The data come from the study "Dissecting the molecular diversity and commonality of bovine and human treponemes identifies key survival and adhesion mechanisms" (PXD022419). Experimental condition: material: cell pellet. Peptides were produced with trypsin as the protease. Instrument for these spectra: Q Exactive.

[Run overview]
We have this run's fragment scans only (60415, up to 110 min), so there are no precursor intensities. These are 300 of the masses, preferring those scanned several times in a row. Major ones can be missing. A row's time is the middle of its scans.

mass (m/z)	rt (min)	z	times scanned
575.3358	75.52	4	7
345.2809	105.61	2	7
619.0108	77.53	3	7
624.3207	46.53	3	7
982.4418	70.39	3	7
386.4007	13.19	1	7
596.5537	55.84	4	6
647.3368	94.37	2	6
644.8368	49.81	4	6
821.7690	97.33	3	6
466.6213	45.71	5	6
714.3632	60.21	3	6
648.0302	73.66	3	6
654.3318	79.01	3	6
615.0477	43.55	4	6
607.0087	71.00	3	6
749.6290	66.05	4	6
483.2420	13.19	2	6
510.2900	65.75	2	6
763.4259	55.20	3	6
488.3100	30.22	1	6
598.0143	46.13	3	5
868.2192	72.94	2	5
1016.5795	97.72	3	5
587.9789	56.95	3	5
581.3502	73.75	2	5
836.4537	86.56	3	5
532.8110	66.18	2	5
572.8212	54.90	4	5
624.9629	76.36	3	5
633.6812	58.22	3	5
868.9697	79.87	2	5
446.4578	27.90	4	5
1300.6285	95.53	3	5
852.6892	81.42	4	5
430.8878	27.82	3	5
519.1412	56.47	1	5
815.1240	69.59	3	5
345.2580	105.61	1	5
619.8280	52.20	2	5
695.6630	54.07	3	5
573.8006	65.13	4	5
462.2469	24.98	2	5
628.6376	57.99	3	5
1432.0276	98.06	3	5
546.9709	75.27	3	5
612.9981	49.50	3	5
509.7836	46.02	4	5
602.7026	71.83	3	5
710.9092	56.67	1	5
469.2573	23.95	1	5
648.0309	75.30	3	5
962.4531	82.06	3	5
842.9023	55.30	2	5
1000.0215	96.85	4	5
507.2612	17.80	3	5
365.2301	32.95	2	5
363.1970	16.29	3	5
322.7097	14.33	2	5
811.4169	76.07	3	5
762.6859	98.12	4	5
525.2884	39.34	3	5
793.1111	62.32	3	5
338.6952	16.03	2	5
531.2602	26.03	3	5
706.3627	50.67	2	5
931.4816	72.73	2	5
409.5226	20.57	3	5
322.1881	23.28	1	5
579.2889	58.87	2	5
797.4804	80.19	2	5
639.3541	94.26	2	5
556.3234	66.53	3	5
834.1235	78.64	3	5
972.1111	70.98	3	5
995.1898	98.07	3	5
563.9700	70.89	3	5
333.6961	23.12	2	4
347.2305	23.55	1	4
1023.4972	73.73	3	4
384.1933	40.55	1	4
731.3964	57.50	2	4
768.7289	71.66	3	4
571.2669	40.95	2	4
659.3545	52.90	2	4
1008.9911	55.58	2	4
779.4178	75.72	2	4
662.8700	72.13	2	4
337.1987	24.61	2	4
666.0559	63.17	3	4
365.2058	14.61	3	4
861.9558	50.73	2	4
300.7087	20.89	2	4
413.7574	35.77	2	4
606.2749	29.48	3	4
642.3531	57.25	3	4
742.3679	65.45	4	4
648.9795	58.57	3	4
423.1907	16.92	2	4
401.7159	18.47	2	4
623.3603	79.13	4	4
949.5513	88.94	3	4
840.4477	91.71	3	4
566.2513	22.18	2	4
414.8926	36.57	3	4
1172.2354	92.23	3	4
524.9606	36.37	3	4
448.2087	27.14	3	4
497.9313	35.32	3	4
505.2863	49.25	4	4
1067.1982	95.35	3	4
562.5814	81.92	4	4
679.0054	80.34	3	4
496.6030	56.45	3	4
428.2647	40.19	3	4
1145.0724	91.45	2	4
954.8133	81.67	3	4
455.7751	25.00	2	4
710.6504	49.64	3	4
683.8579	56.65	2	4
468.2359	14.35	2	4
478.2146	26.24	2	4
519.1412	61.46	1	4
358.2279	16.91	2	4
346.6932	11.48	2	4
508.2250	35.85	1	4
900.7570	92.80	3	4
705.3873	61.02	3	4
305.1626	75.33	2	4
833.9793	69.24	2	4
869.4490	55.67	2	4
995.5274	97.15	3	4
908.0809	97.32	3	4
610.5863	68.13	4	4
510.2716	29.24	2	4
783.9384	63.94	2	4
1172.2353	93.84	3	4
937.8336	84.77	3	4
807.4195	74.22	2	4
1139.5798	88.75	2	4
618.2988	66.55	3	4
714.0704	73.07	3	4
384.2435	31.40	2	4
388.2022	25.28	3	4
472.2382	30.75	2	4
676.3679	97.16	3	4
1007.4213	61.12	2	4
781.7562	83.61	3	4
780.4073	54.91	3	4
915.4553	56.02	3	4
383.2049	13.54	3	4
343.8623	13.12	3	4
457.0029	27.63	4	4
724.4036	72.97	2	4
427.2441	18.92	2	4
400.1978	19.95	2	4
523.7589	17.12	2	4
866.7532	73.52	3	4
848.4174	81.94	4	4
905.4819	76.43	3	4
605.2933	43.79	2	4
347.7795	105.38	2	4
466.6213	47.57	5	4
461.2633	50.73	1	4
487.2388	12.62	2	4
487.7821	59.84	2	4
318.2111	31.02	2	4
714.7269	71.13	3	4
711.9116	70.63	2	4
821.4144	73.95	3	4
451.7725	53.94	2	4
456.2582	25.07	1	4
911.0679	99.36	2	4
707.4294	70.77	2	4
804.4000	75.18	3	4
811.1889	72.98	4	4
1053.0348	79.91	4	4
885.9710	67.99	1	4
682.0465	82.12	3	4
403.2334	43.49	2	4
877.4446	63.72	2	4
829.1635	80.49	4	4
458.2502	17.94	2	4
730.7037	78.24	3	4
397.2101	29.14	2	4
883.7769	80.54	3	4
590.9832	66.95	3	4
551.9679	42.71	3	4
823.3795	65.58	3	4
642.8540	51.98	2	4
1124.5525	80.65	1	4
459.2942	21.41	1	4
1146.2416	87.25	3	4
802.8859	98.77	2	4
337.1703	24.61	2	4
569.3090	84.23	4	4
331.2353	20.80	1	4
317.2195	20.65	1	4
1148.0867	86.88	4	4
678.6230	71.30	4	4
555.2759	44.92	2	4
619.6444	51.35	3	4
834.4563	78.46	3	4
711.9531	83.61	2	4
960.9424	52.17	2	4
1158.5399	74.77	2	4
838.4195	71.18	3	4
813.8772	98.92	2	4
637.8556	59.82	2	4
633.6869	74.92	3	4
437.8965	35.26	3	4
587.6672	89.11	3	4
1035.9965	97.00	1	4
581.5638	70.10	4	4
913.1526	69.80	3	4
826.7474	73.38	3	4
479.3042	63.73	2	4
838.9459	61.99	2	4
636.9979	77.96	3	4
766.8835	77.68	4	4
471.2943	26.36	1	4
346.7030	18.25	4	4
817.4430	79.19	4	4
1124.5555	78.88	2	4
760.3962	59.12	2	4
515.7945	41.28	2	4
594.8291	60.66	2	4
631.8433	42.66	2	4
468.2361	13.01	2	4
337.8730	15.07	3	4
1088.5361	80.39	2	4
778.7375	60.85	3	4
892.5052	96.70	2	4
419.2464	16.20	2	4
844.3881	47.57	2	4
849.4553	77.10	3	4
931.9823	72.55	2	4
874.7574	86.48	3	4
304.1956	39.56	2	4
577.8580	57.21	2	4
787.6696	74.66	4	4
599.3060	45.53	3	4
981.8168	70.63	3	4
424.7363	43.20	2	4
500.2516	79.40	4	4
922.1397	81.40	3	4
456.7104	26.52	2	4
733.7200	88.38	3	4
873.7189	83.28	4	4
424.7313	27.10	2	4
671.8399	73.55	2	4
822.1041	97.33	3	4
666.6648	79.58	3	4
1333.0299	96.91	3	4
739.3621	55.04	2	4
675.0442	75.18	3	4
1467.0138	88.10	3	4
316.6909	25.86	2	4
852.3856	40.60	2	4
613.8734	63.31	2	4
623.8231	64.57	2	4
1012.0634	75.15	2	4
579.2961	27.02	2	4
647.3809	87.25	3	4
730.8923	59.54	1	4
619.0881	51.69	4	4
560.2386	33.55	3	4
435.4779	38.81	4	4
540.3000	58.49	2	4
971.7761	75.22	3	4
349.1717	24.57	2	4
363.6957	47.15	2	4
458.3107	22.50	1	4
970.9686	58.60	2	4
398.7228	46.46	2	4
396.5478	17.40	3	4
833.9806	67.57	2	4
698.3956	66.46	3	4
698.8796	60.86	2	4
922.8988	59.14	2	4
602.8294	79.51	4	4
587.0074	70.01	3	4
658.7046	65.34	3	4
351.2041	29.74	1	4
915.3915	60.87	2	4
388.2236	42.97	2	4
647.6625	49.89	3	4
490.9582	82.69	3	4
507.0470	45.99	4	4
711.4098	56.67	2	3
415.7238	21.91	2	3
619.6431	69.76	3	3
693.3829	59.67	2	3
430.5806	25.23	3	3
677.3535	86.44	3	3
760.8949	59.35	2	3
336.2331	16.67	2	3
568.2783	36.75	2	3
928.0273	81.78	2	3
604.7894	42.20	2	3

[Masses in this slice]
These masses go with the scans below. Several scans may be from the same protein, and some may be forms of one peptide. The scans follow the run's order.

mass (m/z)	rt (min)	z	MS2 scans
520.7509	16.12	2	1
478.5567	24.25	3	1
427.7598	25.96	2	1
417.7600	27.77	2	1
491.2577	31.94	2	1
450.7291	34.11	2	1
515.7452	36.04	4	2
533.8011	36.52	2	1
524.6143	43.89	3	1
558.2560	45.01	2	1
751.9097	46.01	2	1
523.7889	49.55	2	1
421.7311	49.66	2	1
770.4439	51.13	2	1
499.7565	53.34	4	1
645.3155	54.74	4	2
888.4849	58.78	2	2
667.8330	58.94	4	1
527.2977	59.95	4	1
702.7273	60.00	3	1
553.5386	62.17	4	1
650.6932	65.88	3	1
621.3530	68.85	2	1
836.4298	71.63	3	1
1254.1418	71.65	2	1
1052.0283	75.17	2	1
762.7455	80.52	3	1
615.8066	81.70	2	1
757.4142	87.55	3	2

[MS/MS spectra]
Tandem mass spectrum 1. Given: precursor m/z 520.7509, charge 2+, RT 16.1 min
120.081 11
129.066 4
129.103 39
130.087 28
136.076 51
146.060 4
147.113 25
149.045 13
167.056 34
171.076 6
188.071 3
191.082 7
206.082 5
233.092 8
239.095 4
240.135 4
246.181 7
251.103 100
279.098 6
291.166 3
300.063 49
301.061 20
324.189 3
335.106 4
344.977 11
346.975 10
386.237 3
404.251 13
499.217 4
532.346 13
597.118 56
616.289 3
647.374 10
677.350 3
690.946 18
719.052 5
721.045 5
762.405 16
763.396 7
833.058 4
Rank 1: DYDDKGTVK (prob. 99%)
Peak annotations: [(147.113, "y1"), (246.181, "y2"), (404.251, "y4"), (532.346, "y5"), (647.374, "y6"), (324.189, "y6^2+"), (762.405, "y7"), (279.098, "b2"), (129.103, "y1-H2O"), (130.087, "y1-NH3"), (386.237, "y4-H2O"), (251.103, "a2"), (136.076, "immonium Y")]

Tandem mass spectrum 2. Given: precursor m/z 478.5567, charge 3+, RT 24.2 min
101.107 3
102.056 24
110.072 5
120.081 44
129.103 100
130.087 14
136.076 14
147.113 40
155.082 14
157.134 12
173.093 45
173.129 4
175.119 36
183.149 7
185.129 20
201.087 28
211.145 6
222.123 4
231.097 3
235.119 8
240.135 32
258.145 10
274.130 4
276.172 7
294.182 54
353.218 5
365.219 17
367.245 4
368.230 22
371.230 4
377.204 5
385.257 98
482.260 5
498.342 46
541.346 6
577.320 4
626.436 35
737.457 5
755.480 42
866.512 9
Rank 1: HPGGC[Carbamidomethyl]NAYSITEK (prob. 90%)
Peak annotations: [(147.113, "y1"), (377.204, "y3"), (577.320, "y5"), (235.119, "b2"), (129.103, "y1-H2O"), (130.087, "y1-NH3"), (258.145, "y2-H2O"), (274.130, "b3-H2O"), (101.107, "immonium K"), (102.056, "immonium E"), (110.072, "immonium H"), (136.076, "immonium Y")]
Apparently also in the isolation window: AEEKIPLR, 2+, precursor 478.28. Ions: y1 175.119, b2 201.087, y3 385.257, y4 498.342, y5 626.436, y6 755.480

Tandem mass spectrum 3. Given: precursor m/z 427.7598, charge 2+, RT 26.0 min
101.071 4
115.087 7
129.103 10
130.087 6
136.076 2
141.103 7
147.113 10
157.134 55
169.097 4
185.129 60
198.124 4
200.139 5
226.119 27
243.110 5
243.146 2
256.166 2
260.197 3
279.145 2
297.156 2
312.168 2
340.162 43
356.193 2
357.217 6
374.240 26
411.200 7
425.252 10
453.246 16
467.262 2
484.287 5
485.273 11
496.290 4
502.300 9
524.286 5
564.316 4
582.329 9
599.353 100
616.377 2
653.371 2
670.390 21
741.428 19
Rank 1: IAAPQNLK (prob. 99%)
Peak annotations: [(147.113, "y1"), (260.197, "y2"), (374.240, "y3"), (502.300, "y4"), (599.353, "y5"), (670.390, "y6"), (741.428, "y7"), (185.129, "b2"), (256.166, "b3"), (129.103, "y1-H2O"), (130.087, "y1-NH3"), (357.217, "y3-NH3"), (484.287, "y4-H2O"), (485.273, "y4-NH3"), (582.329, "y5-NH3"), (157.134, "a2"), (141.103, "internal-AP-CO"), (169.097, "internal-AP"), (198.124, "internal-PQ-CO"), (226.119, "internal-PQ"), (243.110, "internal-QN"), (297.156, "internal-APQ"), (340.162, "internal-PQN"), (356.193, "internal-QNL"), (411.200, "internal-APQN"), (453.246, "internal-PQNL"), (101.071, "immonium Q")]

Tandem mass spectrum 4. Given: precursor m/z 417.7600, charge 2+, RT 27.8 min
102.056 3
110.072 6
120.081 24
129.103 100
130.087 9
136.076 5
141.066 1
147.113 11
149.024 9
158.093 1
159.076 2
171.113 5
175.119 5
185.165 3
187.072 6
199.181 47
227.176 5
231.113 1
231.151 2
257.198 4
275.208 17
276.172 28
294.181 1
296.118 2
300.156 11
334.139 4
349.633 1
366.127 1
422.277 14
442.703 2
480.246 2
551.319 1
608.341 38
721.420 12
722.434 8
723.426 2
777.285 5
Rank 1: LLGEFKK (prob. 98%)
Peak annotations: [(147.113, "y1"), (275.208, "y2"), (422.277, "y3"), (551.319, "y4"), (608.341, "y5"), (721.420, "y6"), (227.176, "b2"), (129.103, "y1-H2O"), (130.087, "y1-NH3"), (257.198, "y2-H2O"), (199.181, "a2"), (159.076, "internal-GE-CO"), (171.113, "internal-LG"), (187.072, "internal-GE"), (276.172, "internal-FK"), (300.156, "internal-LGE"), (334.139, "internal-GEF"), (102.056, "immonium E"), (120.081, "immonium F")]

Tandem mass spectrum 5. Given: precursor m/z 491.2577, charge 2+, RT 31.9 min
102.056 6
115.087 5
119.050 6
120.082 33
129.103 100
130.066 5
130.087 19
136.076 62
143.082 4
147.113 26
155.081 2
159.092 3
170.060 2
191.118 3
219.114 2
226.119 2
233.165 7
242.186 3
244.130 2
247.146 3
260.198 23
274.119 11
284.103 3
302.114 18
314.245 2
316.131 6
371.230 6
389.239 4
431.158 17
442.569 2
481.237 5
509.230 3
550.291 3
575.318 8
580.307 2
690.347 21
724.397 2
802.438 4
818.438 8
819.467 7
Rank 1: YKDWELK (prob. 99%)
Peak annotations: [(147.113, "y1"), (260.198, "y2"), (389.239, "y3"), (575.318, "y4"), (690.347, "y5"), (818.438, "y6"), (129.103, "y1-H2O"), (130.087, "y1-NH3"), (242.186, "y2-H2O"), (371.230, "y3-H2O"), (244.130, "internal-KD"), (274.119, "internal-DW-CO"), (302.114, "internal-DW"), (316.131, "internal-WE"), (431.158, "internal-DWE"), (102.056, "immonium E"), (136.076, "immonium Y"), (159.092, "immonium W")]

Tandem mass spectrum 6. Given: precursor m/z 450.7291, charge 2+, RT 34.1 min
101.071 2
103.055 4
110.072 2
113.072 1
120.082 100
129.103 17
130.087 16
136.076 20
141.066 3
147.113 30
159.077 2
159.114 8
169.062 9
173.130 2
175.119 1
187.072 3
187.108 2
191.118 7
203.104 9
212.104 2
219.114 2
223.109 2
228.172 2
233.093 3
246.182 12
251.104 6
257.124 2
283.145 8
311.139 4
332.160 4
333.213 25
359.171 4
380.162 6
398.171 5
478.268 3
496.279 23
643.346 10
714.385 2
Rank 1: EGAFYSVK (prob. 99%)
Peak annotations: [(147.113, "y1"), (246.182, "y2"), (333.213, "y3"), (496.279, "y4"), (643.346, "y5"), (714.385, "y6"), (187.072, "b2"), (129.103, "y1-H2O"), (130.087, "y1-NH3"), (228.172, "y2-H2O"), (478.268, "y4-H2O"), (169.062, "b2-H2O"), (159.077, "a2"), (159.114, "internal-SV-CO"), (187.108, "internal-SV"), (191.118, "internal-AF-CO"), (219.114, "internal-AF"), (223.109, "internal-YS-CO"), (233.093, "internal-YS-H2O"), (251.104, "internal-YS"), (283.145, "internal-FY-CO"), (311.139, "internal-FY"), (380.162, "internal-FYS-H2O"), (398.171, "internal-FYS"), (120.082, "immonium F"), (136.076, "immonium Y")]

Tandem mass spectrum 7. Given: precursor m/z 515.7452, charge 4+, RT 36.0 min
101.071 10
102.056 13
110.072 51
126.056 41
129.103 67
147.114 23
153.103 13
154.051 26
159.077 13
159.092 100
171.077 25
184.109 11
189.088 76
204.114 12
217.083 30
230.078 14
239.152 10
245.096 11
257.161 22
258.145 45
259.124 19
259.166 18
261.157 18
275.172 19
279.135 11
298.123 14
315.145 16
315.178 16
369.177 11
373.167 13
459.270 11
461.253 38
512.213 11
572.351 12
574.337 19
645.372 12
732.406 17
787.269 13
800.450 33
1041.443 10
Rank 1: SESAHC[Carbamidomethyl]DKINDASALWQK (prob. 99%)
Peak annotations: [(147.114, "y1"), (275.172, "y2"), (461.253, "y3"), (574.337, "y4"), (645.372, "y5"), (732.406, "y6"), (217.083, "b2"), (512.213, "b5"), (787.269, "b7"), (129.103, "y1-H2O"), (257.161, "y2-H2O"), (258.145, "y2-NH3"), (189.088, "a2"), (159.077, "internal-SA"), (230.078, "internal-ND"), (315.145, "internal-WQ"), (101.071, "immonium Q"), (102.056, "immonium E"), (110.072, "immonium H"), (159.092, "immonium W")]

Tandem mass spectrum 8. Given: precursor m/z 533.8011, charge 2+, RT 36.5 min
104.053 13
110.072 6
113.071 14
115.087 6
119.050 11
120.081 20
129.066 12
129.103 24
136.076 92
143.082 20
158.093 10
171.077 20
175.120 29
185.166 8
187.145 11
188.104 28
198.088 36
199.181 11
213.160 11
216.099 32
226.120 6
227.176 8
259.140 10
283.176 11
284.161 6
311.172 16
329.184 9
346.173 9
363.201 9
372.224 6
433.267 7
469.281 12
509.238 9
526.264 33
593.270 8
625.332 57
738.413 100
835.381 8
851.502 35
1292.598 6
Rank 1: NTIIVYSTR (prob. 99%)
Peak annotations: [(175.120, "y1"), (363.201, "y3"), (526.264, "y4"), (625.332, "y5"), (738.413, "y6"), (851.502, "y7"), (216.099, "b2"), (329.184, "b3"), (158.093, "y1-NH3"), (259.140, "y2-NH3"), (346.173, "y3-NH3"), (509.238, "y4-NH3"), (198.088, "b2-H2O"), (311.172, "b3-H2O"), (188.104, "a2"), (185.166, "internal-IV-CO"), (199.181, "internal-II-CO"), (213.160, "internal-IV"), (227.176, "internal-II"), (136.076, "immonium Y")]

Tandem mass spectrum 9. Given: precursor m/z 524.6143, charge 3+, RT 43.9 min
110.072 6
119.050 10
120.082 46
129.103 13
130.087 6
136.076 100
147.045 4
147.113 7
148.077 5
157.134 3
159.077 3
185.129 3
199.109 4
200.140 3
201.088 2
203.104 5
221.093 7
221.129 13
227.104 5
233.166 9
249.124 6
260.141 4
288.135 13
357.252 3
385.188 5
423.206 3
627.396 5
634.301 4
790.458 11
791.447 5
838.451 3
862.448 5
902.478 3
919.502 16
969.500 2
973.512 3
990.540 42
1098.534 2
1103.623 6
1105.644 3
Rank 1: YGTFIAEYNRPLK (prob. 99%)
Peak annotations: [(147.113, "y1"), (357.252, "y3"), (627.396, "y5"), (790.458, "y6"), (919.502, "y7"), (990.540, "y8"), (1103.623, "y9"), (221.093, "b2"), (129.103, "y1-H2O"), (130.087, "y1-NH3"), (902.478, "y7-NH3"), (973.512, "y8-NH3"), (157.134, "internal-IA-CO"), (159.077, "internal-GT"), (185.129, "internal-IA"), (201.088, "internal-AE"), (221.129, "internal-TF-CO"), (249.124, "internal-TF"), (120.082, "immonium F"), (136.076, "immonium Y")]

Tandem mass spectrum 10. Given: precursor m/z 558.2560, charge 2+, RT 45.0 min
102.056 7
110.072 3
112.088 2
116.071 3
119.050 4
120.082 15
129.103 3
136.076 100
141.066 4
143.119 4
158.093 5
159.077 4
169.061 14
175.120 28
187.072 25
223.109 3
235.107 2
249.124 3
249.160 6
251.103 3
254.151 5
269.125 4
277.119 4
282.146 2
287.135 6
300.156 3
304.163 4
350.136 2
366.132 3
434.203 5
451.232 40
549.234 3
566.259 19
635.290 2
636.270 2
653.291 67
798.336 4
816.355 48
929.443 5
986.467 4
Rank 1: EGLYSDFER (prob. 99%)
Peak annotations: [(175.120, "y1"), (304.163, "y2"), (451.232, "y3"), (566.259, "y4"), (653.291, "y5"), (816.355, "y6"), (929.443, "y7"), (986.467, "y8"), (187.072, "b2"), (300.156, "b3"), (158.093, "y1-NH3"), (287.135, "y2-NH3"), (434.203, "y3-NH3"), (549.234, "y4-NH3"), (636.270, "y5-NH3"), (169.061, "b2-H2O"), (282.146, "b3-H2O"), (102.056, "a1"), (159.077, "a2"), (223.109, "internal-YS-CO"), (249.124, "internal-FE-CO"), (251.103, "internal-YS"), (277.119, "internal-FE"), (350.136, "internal-SDF"), (366.132, "internal-YSD"), (112.088, "immonium R-NH3"), (120.082, "immonium F"), (136.076, "immonium Y")]

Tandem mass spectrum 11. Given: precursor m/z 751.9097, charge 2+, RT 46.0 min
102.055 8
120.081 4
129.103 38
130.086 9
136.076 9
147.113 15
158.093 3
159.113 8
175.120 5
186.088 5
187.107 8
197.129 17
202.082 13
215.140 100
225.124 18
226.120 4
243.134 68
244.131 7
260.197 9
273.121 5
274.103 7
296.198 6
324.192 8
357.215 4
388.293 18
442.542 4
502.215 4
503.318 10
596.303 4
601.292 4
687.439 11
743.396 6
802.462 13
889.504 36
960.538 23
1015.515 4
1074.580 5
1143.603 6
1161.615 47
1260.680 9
Rank 1: ELVSNASDALDKLK (prob. 90%); EIVSNASDALDKLK (prob. 10%)
Leucine and isoleucine cannot be told apart here.
Peak annotations (top candidate): [(147.113, "y1"), (260.197, "y2"), (388.293, "y3"), (503.318, "y4"), (687.439, "y6"), (802.462, "y7"), (889.504, "y8"), (960.538, "y9"), (1074.580, "y10"), (1161.615, "y11"), (1260.680, "y12"), (243.134, "b2"), (129.103, "y1-H2O"), (130.086, "y1-NH3"), (1143.603, "y11-H2O"), (225.124, "b2-H2O"), (324.192, "b3-H2O"), (596.303, "b6-H2O"), (102.055, "a1"), (215.140, "a2"), (743.396, "precursor-NH3^2+"), (158.093, "internal-NA-CO"), (159.113, "internal-VS-CO"), (186.088, "internal-NA"), (187.107, "internal-VS"), (202.082, "internal-SN"), (244.131, "internal-DK"), (273.121, "internal-SNA"), (274.103, "internal-ASD"), (357.215, "internal-LDK")]

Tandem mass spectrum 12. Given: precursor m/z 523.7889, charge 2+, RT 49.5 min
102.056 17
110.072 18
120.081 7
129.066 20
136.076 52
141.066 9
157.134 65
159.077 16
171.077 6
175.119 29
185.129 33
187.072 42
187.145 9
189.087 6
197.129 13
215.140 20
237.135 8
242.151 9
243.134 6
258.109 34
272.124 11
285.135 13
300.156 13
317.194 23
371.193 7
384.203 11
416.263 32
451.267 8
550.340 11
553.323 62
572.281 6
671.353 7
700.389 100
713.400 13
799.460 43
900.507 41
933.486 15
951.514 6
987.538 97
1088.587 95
Rank 1: LGYYVIYR (prob. 90%)
Peak annotations: [(175.119, "y1"), (451.267, "y3"), (550.340, "y4"), (713.400, "y5"), (933.486, "y7"), (136.076, "immonium Y")]
Apparently also in the isolation window: IAGELTSTVFHVAAR, 3+, precursor 524.62. Ions: b2 185.129, b3 242.151, y3 317.194, b4 371.193, y4 416.263, y5 553.323, y6 700.389, y7 799.460, y8 900.507, y9 987.538, y10 1088.587

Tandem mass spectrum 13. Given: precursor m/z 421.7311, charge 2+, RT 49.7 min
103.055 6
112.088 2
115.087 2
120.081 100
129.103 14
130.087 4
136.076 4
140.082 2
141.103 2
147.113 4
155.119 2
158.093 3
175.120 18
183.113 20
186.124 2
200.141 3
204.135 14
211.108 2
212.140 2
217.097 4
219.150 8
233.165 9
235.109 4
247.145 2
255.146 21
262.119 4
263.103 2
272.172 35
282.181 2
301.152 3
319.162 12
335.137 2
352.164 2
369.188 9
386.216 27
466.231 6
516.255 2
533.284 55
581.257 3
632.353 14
Rank 1: [Gln->pyro-Glu]-QVVFNPR (prob. 99%)
Peak annotations: [(175.120, "y1"), (272.172, "y2"), (386.216, "y3"), (533.284, "y4"), (632.353, "y5"), (211.108, "b2"), (158.093, "y1-NH3"), (255.146, "y2-NH3"), (369.188, "y3-NH3"), (516.255, "y4-NH3"), (183.113, "a2"), (282.181, "a3"), (219.150, "internal-VF-CO"), (247.145, "internal-VF"), (262.119, "internal-FN"), (112.088, "immonium R-NH3"), (120.081, "immonium F")]

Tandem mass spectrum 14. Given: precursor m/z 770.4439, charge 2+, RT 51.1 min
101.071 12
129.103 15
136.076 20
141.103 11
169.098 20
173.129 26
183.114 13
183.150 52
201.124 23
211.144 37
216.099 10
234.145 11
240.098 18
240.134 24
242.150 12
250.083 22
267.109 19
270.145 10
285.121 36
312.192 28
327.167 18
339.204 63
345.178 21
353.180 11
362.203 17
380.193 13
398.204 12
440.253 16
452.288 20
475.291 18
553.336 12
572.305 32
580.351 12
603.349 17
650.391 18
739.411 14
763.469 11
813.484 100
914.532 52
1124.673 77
Rank 1: GSISAPITPLQIQSK (prob. 99%)
Peak annotations: [(234.145, "y2"), (362.203, "y3"), (475.291, "y4"), (603.349, "y5"), (813.484, "y7"), (914.532, "y8"), (1124.673, "y10"), (345.178, "b4"), (129.103, "y1-H2O"), (240.134, "b3-H2O"), (327.167, "b4-H2O"), (398.204, "b5-H2O"), (312.192, "internal-PIT"), (339.204, "internal-PLQ"), (440.253, "internal-TPLQ"), (452.288, "internal-PLQI"), (580.351, "internal-PLQIQ"), (650.391, "internal-PITPLQ"), (101.071, "immonium Q")]

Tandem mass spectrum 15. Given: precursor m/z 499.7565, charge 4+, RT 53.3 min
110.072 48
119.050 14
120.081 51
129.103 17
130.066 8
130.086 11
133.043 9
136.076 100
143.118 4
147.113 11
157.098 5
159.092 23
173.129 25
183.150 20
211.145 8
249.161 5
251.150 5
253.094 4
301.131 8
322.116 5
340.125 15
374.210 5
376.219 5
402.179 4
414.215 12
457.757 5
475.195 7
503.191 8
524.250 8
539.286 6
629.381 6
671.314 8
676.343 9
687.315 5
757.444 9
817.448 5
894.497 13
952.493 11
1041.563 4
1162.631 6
Rank 1: YSDHIAFPIYLHYTQK (prob. 99%)
Peak annotations: [(147.113, "y1"), (376.219, "y3"), (539.286, "y4"), (676.343, "y5"), (952.493, "y7"), (1162.631, "y9"), (503.191, "b4"), (687.315, "b6"), (129.103, "y1-H2O"), (130.086, "y1-NH3"), (475.195, "a4"), (183.150, "internal-PI-CO"), (211.145, "internal-PI"), (251.150, "internal-HI"), (253.094, "internal-DH"), (301.131, "internal-HY"), (322.116, "internal-SDH-H2O"), (340.125, "internal-SDH"), (374.210, "internal-PIY"), (402.179, "internal-HYT"), (414.215, "internal-YLH"), (110.072, "immonium H"), (120.081, "immonium F"), (136.076, "immonium Y")]

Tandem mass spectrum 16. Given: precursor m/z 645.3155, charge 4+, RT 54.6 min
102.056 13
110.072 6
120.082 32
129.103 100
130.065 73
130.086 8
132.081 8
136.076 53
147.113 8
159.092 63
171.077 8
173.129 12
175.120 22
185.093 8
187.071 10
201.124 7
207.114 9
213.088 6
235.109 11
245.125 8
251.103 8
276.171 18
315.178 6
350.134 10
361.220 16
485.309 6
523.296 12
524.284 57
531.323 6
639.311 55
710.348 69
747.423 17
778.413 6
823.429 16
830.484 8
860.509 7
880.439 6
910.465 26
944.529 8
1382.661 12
Rank 1: FKTTSSEVKEDEWTSLADYVSR (prob. 90%)
Peak annotations: [(175.120, "y1"), (361.220, "y3"), (524.284, "y4"), (639.311, "y5"), (710.348, "y6"), (823.429, "y7"), (910.465, "y8"), (276.171, "b2"), (880.439, "b8"), (245.125, "y2-NH3"), (173.129, "internal-SL-CO"), (187.071, "internal-AD"), (201.124, "internal-SL"), (350.134, "internal-ADY"), (102.056, "immonium E"), (120.082, "immonium F"), (136.076, "immonium Y"), (159.092, "immonium W")]

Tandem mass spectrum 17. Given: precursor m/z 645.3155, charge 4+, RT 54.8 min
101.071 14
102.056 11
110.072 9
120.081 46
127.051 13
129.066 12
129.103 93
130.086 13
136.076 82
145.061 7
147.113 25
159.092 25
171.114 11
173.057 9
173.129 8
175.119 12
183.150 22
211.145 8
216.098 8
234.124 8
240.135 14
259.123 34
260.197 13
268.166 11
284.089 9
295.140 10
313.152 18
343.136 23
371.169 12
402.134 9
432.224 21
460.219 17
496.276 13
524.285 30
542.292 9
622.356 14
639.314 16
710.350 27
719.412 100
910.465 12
The same precursor as scan 16 and at about the same time. Shared peaks include scan 16's y1, y4, y5, y6 and y8.
Rank 1: FKTTSSEVKEDEWTSLADYVSR (prob. 60%)
Peak annotations: [(175.119, "y1"), (524.285, "y4"), (639.314, "y5"), (710.350, "y6"), (910.465, "y8"), (102.056, "immonium E"), (120.081, "immonium F"), (136.076, "immonium Y"), (159.092, "immonium W")]

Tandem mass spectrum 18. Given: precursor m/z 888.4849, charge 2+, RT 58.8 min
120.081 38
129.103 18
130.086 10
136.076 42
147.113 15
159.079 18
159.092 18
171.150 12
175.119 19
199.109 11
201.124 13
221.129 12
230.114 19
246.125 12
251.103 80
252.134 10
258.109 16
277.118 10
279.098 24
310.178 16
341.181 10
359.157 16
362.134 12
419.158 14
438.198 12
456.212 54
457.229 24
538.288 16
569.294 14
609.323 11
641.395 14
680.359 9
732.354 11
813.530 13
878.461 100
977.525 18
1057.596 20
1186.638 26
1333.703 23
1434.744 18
Rank 1: IDITFEEDANKLIVR (prob. 90%)
Peak annotations: [(175.119, "y1"), (813.530, "y7"), (1057.596, "y9"), (1186.638, "y10"), (1333.703, "y11"), (1434.744, "y12"), (201.124, "a2"), (120.081, "immonium F")]
Apparently also in the isolation window: DYTGAEYVPTAADLYK, 2+, precursor 888.92. Ions: y1 147.113, b2 279.098, y4 538.288, y5 609.323, y6 680.359, y8 878.461, y9 977.525

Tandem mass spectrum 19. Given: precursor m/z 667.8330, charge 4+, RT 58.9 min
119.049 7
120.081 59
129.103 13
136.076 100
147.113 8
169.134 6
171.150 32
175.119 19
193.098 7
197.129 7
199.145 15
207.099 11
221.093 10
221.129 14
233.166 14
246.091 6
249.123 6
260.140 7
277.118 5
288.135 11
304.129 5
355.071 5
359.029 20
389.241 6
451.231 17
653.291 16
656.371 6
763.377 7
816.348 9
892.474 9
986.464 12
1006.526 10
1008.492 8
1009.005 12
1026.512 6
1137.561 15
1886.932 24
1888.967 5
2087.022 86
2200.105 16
Relative to scan 9, this peptide measures about 1096.48 Da heavier. Recurring here: scan 9's b2. Moved by the same mass: that scan's y6 to 1886.932 (y15 here), y8 to 2087.022 (y17 here), y9 to 2200.105 (y18 here).
Rank 1: YGTFIAEYNRPLKEGLYSDFER (prob. 90%)
Peak annotations: [(175.119, "y1"), (451.231, "y3"), (653.291, "y5"), (816.348, "y6"), (986.464, "y8"), (1886.932, "y15"), (1008.492, "y16^2+"), (2087.022, "y17"), (2200.105, "y18"), (221.093, "b2"), (304.129, "b3-H2O"), (193.098, "a2"), (221.129, "internal-TF-CO"), (249.123, "internal-TF"), (277.118, "internal-FE"), (120.081, "immonium F"), (136.076, "immonium Y")]
Apparently also in the isolation window: VVMNFENIIEK, 2+, precursor 668.35. Ions: y1 147.113, b2 199.145, y3 389.241, y7 892.474, y8 1006.526, y9 1137.561

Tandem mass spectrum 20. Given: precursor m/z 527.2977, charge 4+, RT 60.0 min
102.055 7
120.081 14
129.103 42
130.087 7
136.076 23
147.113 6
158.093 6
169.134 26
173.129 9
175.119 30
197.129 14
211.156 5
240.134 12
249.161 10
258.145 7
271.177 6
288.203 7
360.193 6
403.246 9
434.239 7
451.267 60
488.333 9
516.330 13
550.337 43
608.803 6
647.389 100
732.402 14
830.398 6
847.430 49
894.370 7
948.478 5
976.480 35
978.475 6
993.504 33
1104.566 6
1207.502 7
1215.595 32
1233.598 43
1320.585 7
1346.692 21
Rank 1: RVFITDDEKELLPVYLR (prob. 99%)
Peak annotations: [(175.119, "y1"), (288.203, "y2"), (451.267, "y3"), (550.337, "y4"), (647.389, "y5"), (403.246, "b3"), (516.330, "b4"), (732.402, "b6"), (847.430, "b7"), (976.480, "b8"), (1104.566, "b9"), (1233.598, "b10"), (1346.692, "b11"), (158.093, "y1-NH3"), (271.177, "y2-NH3"), (434.239, "y3-NH3"), (830.398, "b7-NH3"), (1215.595, "b10-H2O"), (608.803, "b10-NH3^2+"), (488.333, "a4"), (948.478, "a8"), (169.134, "internal-PV-CO"), (197.129, "internal-PV"), (240.134, "internal-EK-H2O"), (258.145, "internal-EK"), (360.193, "internal-PVY"), (102.055, "immonium E"), (120.081, "immonium F"), (136.076, "immonium Y")]

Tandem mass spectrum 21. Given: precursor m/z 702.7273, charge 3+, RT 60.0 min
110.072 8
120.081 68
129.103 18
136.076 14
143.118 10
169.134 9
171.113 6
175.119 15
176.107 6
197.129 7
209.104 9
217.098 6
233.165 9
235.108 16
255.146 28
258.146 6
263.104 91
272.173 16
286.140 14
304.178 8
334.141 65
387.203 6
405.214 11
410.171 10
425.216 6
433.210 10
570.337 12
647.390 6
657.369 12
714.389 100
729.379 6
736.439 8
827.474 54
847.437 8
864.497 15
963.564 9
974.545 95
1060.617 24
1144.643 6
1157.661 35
The same neutral mass as scan 20, in a different charge state and at about the same time. The peaks in common include that scan's b7, y1 and y5.
Rank 1: RVFITDDEKELLPVYLR (prob. 60%)
Peak annotations: [(175.119, "y1"), (647.390, "y5"), (847.437, "b7"), (714.389, "b6-H2O"), (120.081, "immonium F"), (136.076, "immonium Y")]
Apparently also in the isolation window: FTPPVQTLYALR, 2+, precursor 703.40. Ions: y6 736.439, y7 864.497, y8 963.564, y9 1060.617, y10 1157.661

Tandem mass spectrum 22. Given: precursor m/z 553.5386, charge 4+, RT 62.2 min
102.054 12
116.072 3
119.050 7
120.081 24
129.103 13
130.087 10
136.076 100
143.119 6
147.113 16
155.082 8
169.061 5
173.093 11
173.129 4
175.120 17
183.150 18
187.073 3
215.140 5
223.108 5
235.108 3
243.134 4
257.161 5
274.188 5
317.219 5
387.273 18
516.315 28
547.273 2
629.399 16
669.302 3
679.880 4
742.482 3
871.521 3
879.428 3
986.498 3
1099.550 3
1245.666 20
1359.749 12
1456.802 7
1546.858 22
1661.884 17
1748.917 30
Against scan 10, the neutral mass is about 1095.63 Da heavier. Recurring here: that scan's b2 and y1. Shifted by that mass: scan 10's y3 to 1546.858 (y12 here), y4 to 1661.884 (y13 here), y5 to 1748.917 (y14 here).
Rank 1: EGLYSDFERKDELLELVR (prob. 99%)
Peak annotations: [(175.120, "y1"), (274.188, "y2"), (387.273, "y3"), (516.315, "y4"), (629.399, "y5"), (742.482, "y6"), (871.521, "y7"), (1546.858, "y12"), (1661.884, "y13"), (1748.917, "y14"), (187.073, "b2"), (257.161, "y2-NH3"), (169.061, "b2-H2O"), (102.054, "a1"), (215.140, "internal-EL-CO"), (243.134, "internal-EL"), (120.081, "immonium F"), (136.076, "immonium Y")]

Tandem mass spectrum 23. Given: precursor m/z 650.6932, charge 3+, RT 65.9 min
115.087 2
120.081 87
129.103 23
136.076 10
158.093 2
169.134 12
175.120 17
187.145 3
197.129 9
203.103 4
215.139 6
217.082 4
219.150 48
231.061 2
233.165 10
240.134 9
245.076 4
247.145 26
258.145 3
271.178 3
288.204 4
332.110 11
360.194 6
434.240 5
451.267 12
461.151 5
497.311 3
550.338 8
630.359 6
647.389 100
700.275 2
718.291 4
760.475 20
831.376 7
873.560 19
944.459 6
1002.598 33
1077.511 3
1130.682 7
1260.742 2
Relative to scan 20, the neutral mass is about 156.10 Da lighter. Recurring here: that scan's y1, y2, y3, y4 and y5. Shifted by that mass: that scan's b3 to 247.145 (b2 here), b10 to 1077.511 (b9 here).
Rank 1: VFITDDEKELLPVYLR (prob. 99%)
Peak annotations: [(175.120, "y1"), (288.204, "y2"), (451.267, "y3"), (550.338, "y4"), (647.389, "y5"), (760.475, "y6"), (873.560, "y7"), (1002.598, "y8"), (1130.682, "y9"), (247.145, "b2"), (1077.511, "b9"), (158.093, "y1-NH3"), (271.178, "y2-NH3"), (434.240, "y3-NH3"), (219.150, "a2"), (169.134, "internal-PV-CO"), (187.145, "internal-IT-CO"), (197.129, "internal-PV"), (215.139, "internal-IT"), (217.082, "internal-TD"), (231.061, "internal-DD"), (240.134, "internal-EK-H2O"), (245.076, "internal-DE"), (258.145, "internal-EK"), (332.110, "internal-TDD"), (360.194, "internal-PVY"), (461.151, "internal-TDDE"), (120.081, "immonium F"), (136.076, "immonium Y")]

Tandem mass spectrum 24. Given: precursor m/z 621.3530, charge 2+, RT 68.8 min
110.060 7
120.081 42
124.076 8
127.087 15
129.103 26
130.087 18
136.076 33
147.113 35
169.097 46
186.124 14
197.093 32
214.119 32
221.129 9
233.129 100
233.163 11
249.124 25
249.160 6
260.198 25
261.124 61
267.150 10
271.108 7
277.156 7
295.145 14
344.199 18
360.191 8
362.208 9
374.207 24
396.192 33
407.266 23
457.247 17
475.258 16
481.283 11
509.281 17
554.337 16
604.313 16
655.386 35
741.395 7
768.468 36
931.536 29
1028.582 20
Rank 1: VNPYLTFFIK (prob. 99%)
Peak annotations: [(147.113, "y1"), (260.198, "y2"), (407.266, "y3"), (554.337, "y4"), (655.386, "y5"), (768.468, "y6"), (931.536, "y7"), (1028.582, "y8"), (214.119, "b2"), (129.103, "y1-H2O"), (130.087, "y1-NH3"), (197.093, "b2-NH3"), (186.124, "a2"), (221.129, "internal-TF-CO"), (233.129, "internal-PY-CO"), (249.124, "internal-TF"), (249.160, "internal-YL-CO"), (261.124, "internal-PY"), (267.150, "internal-FF-CO"), (277.156, "internal-YL"), (295.145, "internal-FF"), (344.199, "internal-LTF-H2O"), (362.208, "internal-LTF"), (374.207, "internal-PYL"), (396.192, "internal-TFF"), (475.258, "internal-PYLT"), (509.281, "internal-LTFF"), (120.081, "immonium F"), (136.076, "immonium Y")]

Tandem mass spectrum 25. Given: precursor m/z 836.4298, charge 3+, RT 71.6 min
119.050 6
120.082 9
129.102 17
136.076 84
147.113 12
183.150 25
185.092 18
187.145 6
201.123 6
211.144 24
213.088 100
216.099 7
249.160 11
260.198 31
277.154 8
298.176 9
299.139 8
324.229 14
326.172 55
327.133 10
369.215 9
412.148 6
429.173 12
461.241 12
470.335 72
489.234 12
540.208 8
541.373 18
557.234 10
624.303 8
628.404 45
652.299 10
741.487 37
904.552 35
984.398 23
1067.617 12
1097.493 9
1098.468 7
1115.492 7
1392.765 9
Rank 1: AGGNEQSQETIPDLYYISAPILK (prob. 99%)
Peak annotations: [(147.113, "y1"), (260.198, "y2"), (187.145, "y3^2+"), (470.335, "y4"), (541.373, "y5"), (628.404, "y6"), (741.487, "y7"), (904.552, "y8"), (1067.617, "y9"), (429.173, "b5"), (557.234, "b6"), (1115.492, "b11"), (129.102, "y1-H2O"), (412.148, "b5-NH3"), (540.208, "b6-NH3"), (984.398, "b10-H2O"), (1097.493, "b11-H2O"), (1098.468, "b11-NH3"), (183.150, "internal-IP-CO"), (185.092, "internal-PD-CO"), (201.123, "internal-IS"), (211.144, "internal-IP"), (213.088, "internal-PD"), (216.099, "internal-QS"), (249.160, "internal-LY-CO"), (277.154, "internal-LY"), (299.139, "internal-YY-CO"), (324.229, "internal-PIL"), (326.172, "internal-IPD"), (327.133, "internal-YY"), (369.215, "internal-ISAP"), (489.234, "internal-PDLY"), (652.299, "internal-PDLYY"), (136.076, "immonium Y")]

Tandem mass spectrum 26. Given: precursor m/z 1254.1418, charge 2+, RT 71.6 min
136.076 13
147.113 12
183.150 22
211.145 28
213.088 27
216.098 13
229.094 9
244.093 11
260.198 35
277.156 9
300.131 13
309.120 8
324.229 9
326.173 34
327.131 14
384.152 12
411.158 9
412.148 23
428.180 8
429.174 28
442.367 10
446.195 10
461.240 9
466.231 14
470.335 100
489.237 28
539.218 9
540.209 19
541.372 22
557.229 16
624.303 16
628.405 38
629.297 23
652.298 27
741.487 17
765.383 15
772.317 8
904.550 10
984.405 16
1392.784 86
The same neutral mass as scan 25, in a different charge state and at about the same time. Shared peaks include that scan's b6, y1, y2, y4, y5, y6, y7 and y8.
Rank 1: AGGNEQSQETIPDLYYISAPILK (prob. 99%)
Peak annotations: [(147.113, "y1"), (260.198, "y2"), (470.335, "y4"), (541.372, "y5"), (628.405, "y6"), (741.487, "y7"), (904.550, "y8"), (1392.784, "y12"), (300.131, "b4"), (429.174, "b5"), (557.229, "b6"), (772.317, "b8"), (411.158, "b5-H2O"), (412.148, "b5-NH3"), (539.218, "b6-H2O"), (540.209, "b6-NH3"), (984.405, "b10-H2O"), (183.150, "internal-IP-CO"), (211.145, "internal-IP"), (213.088, "internal-PD"), (216.098, "internal-QS"), (229.094, "internal-GGN"), (244.093, "internal-NE"), (277.156, "internal-LY"), (324.229, "internal-PIL"), (326.173, "internal-IPD"), (489.237, "internal-PDLY"), (652.298, "internal-PDLYY"), (765.383, "internal-PDLYYI"), (136.076, "immonium Y")]

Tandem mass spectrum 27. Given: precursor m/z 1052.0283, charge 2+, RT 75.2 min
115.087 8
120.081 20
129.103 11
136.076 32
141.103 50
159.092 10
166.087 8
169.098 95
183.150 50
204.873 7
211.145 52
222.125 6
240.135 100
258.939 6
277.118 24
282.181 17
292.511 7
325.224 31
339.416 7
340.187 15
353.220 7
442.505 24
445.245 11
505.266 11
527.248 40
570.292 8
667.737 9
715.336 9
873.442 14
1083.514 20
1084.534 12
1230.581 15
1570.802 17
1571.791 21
Rank 1: APALYNDKFNVETLPLEF and a sodium ion in place of a proton (+21.982 Da), position not fixed by the fragments (prob. 40%)
Peak annotations: [(166.087, "y1"), (527.248, "y4"), (1083.514, "y9"), (1230.581, "y10"), (169.098, "b2"), (240.135, "b3"), (353.220, "b4"), (873.442, "b8"), (222.125, "b3-H2O"), (141.103, "a2"), (325.224, "a4"), (183.150, "internal-LP-CO"), (211.145, "internal-LP"), (282.181, "internal-PAL"), (445.245, "internal-PALY"), (120.081, "immonium F"), (136.076, "immonium Y")]

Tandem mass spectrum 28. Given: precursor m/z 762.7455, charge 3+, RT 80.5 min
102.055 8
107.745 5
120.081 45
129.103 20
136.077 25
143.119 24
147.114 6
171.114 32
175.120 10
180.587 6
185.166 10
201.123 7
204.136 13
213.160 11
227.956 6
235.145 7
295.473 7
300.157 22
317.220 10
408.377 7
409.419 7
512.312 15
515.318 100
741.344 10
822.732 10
Rank 1: GLEVLIM[Oxidation]SDEIDDIVIPTIGK (prob. 90%)
Peak annotations: [(147.114, "y1"), (204.136, "y2"), (317.220, "y3"), (515.318, "y5"), (171.114, "b2"), (300.157, "b3"), (512.312, "b5"), (129.103, "y1-H2O"), (201.123, "y4-NH3^2+"), (143.119, "a2"), (185.166, "internal-VL-CO"), (213.160, "internal-VL"), (102.055, "immonium E")]

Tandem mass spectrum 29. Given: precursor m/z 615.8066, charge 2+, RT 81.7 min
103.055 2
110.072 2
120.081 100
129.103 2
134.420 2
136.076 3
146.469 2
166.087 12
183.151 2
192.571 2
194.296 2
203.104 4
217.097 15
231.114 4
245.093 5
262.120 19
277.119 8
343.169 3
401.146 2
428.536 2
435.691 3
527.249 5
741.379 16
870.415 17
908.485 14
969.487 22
Rank 1: FNVETLPLEF with a sodium ion in place of a proton (+21.982 Da); the site is not settled (prob. 90%)
Peak annotations: [(166.087, "y1"), (527.249, "y4"), (741.379, "y6"), (870.415, "y7"), (969.487, "y8"), (262.120, "b2"), (245.093, "b2-NH3"), (120.081, "immonium F")]

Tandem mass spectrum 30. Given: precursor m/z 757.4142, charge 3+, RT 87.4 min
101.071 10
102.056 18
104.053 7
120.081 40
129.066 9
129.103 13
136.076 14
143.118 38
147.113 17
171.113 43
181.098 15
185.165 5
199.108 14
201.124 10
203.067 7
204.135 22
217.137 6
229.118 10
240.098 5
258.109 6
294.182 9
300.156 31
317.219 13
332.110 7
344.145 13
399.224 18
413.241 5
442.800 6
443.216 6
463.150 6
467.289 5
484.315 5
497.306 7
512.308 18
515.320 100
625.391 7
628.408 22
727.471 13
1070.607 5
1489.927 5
Compared with scan 28, the neutral mass is about 15.99 Da lighter. The peaks in common include that scan's b2, b3, b5, y1, y2, y3 and y5.
Rank 1: GLEVLIMSDEIDDIVIPTIGK (prob. 99%)
Peak annotations: [(147.113, "y1"), (204.135, "y2"), (317.219, "y3"), (515.320, "y5"), (628.408, "y6"), (727.471, "y7"), (1070.607, "y10"), (171.113, "b2"), (300.156, "b3"), (399.224, "b4"), (512.308, "b5"), (625.391, "b6"), (129.103, "y1-H2O"), (201.124, "y4-NH3^2+"), (497.306, "y5-H2O"), (143.118, "a2"), (484.315, "a5"), (181.098, "internal-PT-H2O"), (199.108, "internal-PT"), (203.067, "internal-SD"), (229.118, "internal-EV"), (332.110, "internal-SDE"), (344.145, "internal-IDD"), (443.216, "internal-DDIV"), (463.150, "internal-MSDE"), (102.056, "immonium E"), (104.053, "immonium M")]

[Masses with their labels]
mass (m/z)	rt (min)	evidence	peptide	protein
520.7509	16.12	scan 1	DYDDKGTVK	htpG
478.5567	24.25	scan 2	HPGGC[Carbamidomethyl]NAYSITEK	MBL fold metallo-hydrolase (A0A0B7GRV1)
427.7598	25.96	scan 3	IAAPQNLK	DUF2846 domain-containing protein (A0A0B7GV89)
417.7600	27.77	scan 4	LLGEFKK	htpG
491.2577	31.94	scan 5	YKDWELK	htpG
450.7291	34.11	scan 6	EGAFYSVK	DUF2846 domain-containing protein (A0A0B7GV89)
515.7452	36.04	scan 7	SESAHC[Carbamidomethyl]DKINDASALWQK	htpG
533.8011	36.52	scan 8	NTIIVYSTR	MBL fold metallo-hydrolase (A0A0B7GRV1)
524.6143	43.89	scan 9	YGTFIAEYNRPLK	htpG
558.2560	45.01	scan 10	EGLYSDFER	htpG
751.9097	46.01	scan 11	ELVSNASDALDKLK	htpG
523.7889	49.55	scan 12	LGYYVIYR	DUF2846 domain-containing protein (A0A0B7GV89)
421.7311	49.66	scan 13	[Gln->pyro-Glu]-QVVFNPR	htpG
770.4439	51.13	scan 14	GSISAPITPLQIQSK	MBL fold metallo-hydrolase (A0A0B7GRV1)
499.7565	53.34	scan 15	YSDHIAFPIYLHYTQK	htpG
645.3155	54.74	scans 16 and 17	FKTTSSEVKEDEWTSLADYVSR	htpG
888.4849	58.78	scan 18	IDITFEEDANKLIVR	htpG
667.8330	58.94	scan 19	YGTFIAEYNRPLKEGLYSDFER	htpG
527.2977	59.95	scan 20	RVFITDDEKELLPVYLR	htpG
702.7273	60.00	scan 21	RVFITDDEKELLPVYLR (uncertain)	htpG, if the peptide is right
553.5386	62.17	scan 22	EGLYSDFERKDELLELVR	htpG
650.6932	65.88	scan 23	VFITDDEKELLPVYLR	htpG
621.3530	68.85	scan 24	VNPYLTFFIK	DUF2846 domain-containing protein (A0A0B7GV89)
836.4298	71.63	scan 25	AGGNEQSQETIPDLYYISAPILK	DUF2846 domain-containing protein (A0A0B7GV89)
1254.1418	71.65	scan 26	AGGNEQSQETIPDLYYISAPILK	DUF2846 domain-containing protein (A0A0B7GV89)
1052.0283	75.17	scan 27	APALYNDKFNVETLPLEF plus a sodium ion in place of a proton (+21.982 Da), site not determined (only a guess)	DUF2846 domain-containing protein (A0A0B7GV89), if the peptide is right
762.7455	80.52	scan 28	GLEVLIM[Oxidation]SDEIDDIVIPTIGK	htpG
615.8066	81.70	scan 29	FNVETLPLEF + a sodium ion in place of a proton (+21.982 Da) (site open)	DUF2846 domain-containing protein (A0A0B7GV89)
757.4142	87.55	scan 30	GLEVLIMSDEIDDIVIPTIGK	htpG

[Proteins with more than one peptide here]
- Scans 1, 4, 5, 7, 9, 10, 11, 13, 15, 16, 18, 19, 20, 22, 23, 28 and 30: 16 peptides of Chaperone protein HtpG (htpG, A0AAE6M825, Treponema phagedenis). These scans cover residues 31-44, 55-76, 206-248, 315-331, 368-374, 383-435 and 467-494 of its 638 residues. Scans 17 and 21 may belong here too.
- Scans 2, 8 and 14: 3 peptides of MBL fold metallo-hydrolase (FUT82_13275, A0A0B7GRV1, Treponema phagedenis). These scans cover residues 10-24, 129-137 and 193-205 of its 322 residues.
- Scans 3, 6, 12, 24, 25, 26 and 29: 6 peptides of DUF2846 domain-containing protein (FUT82_07675, A0A0B7GV89, Treponema phagedenis). These scans cover residues 30-52, 58-65, 97-122 and 139-148 of its 148 residues. Scan 27 may belong here too.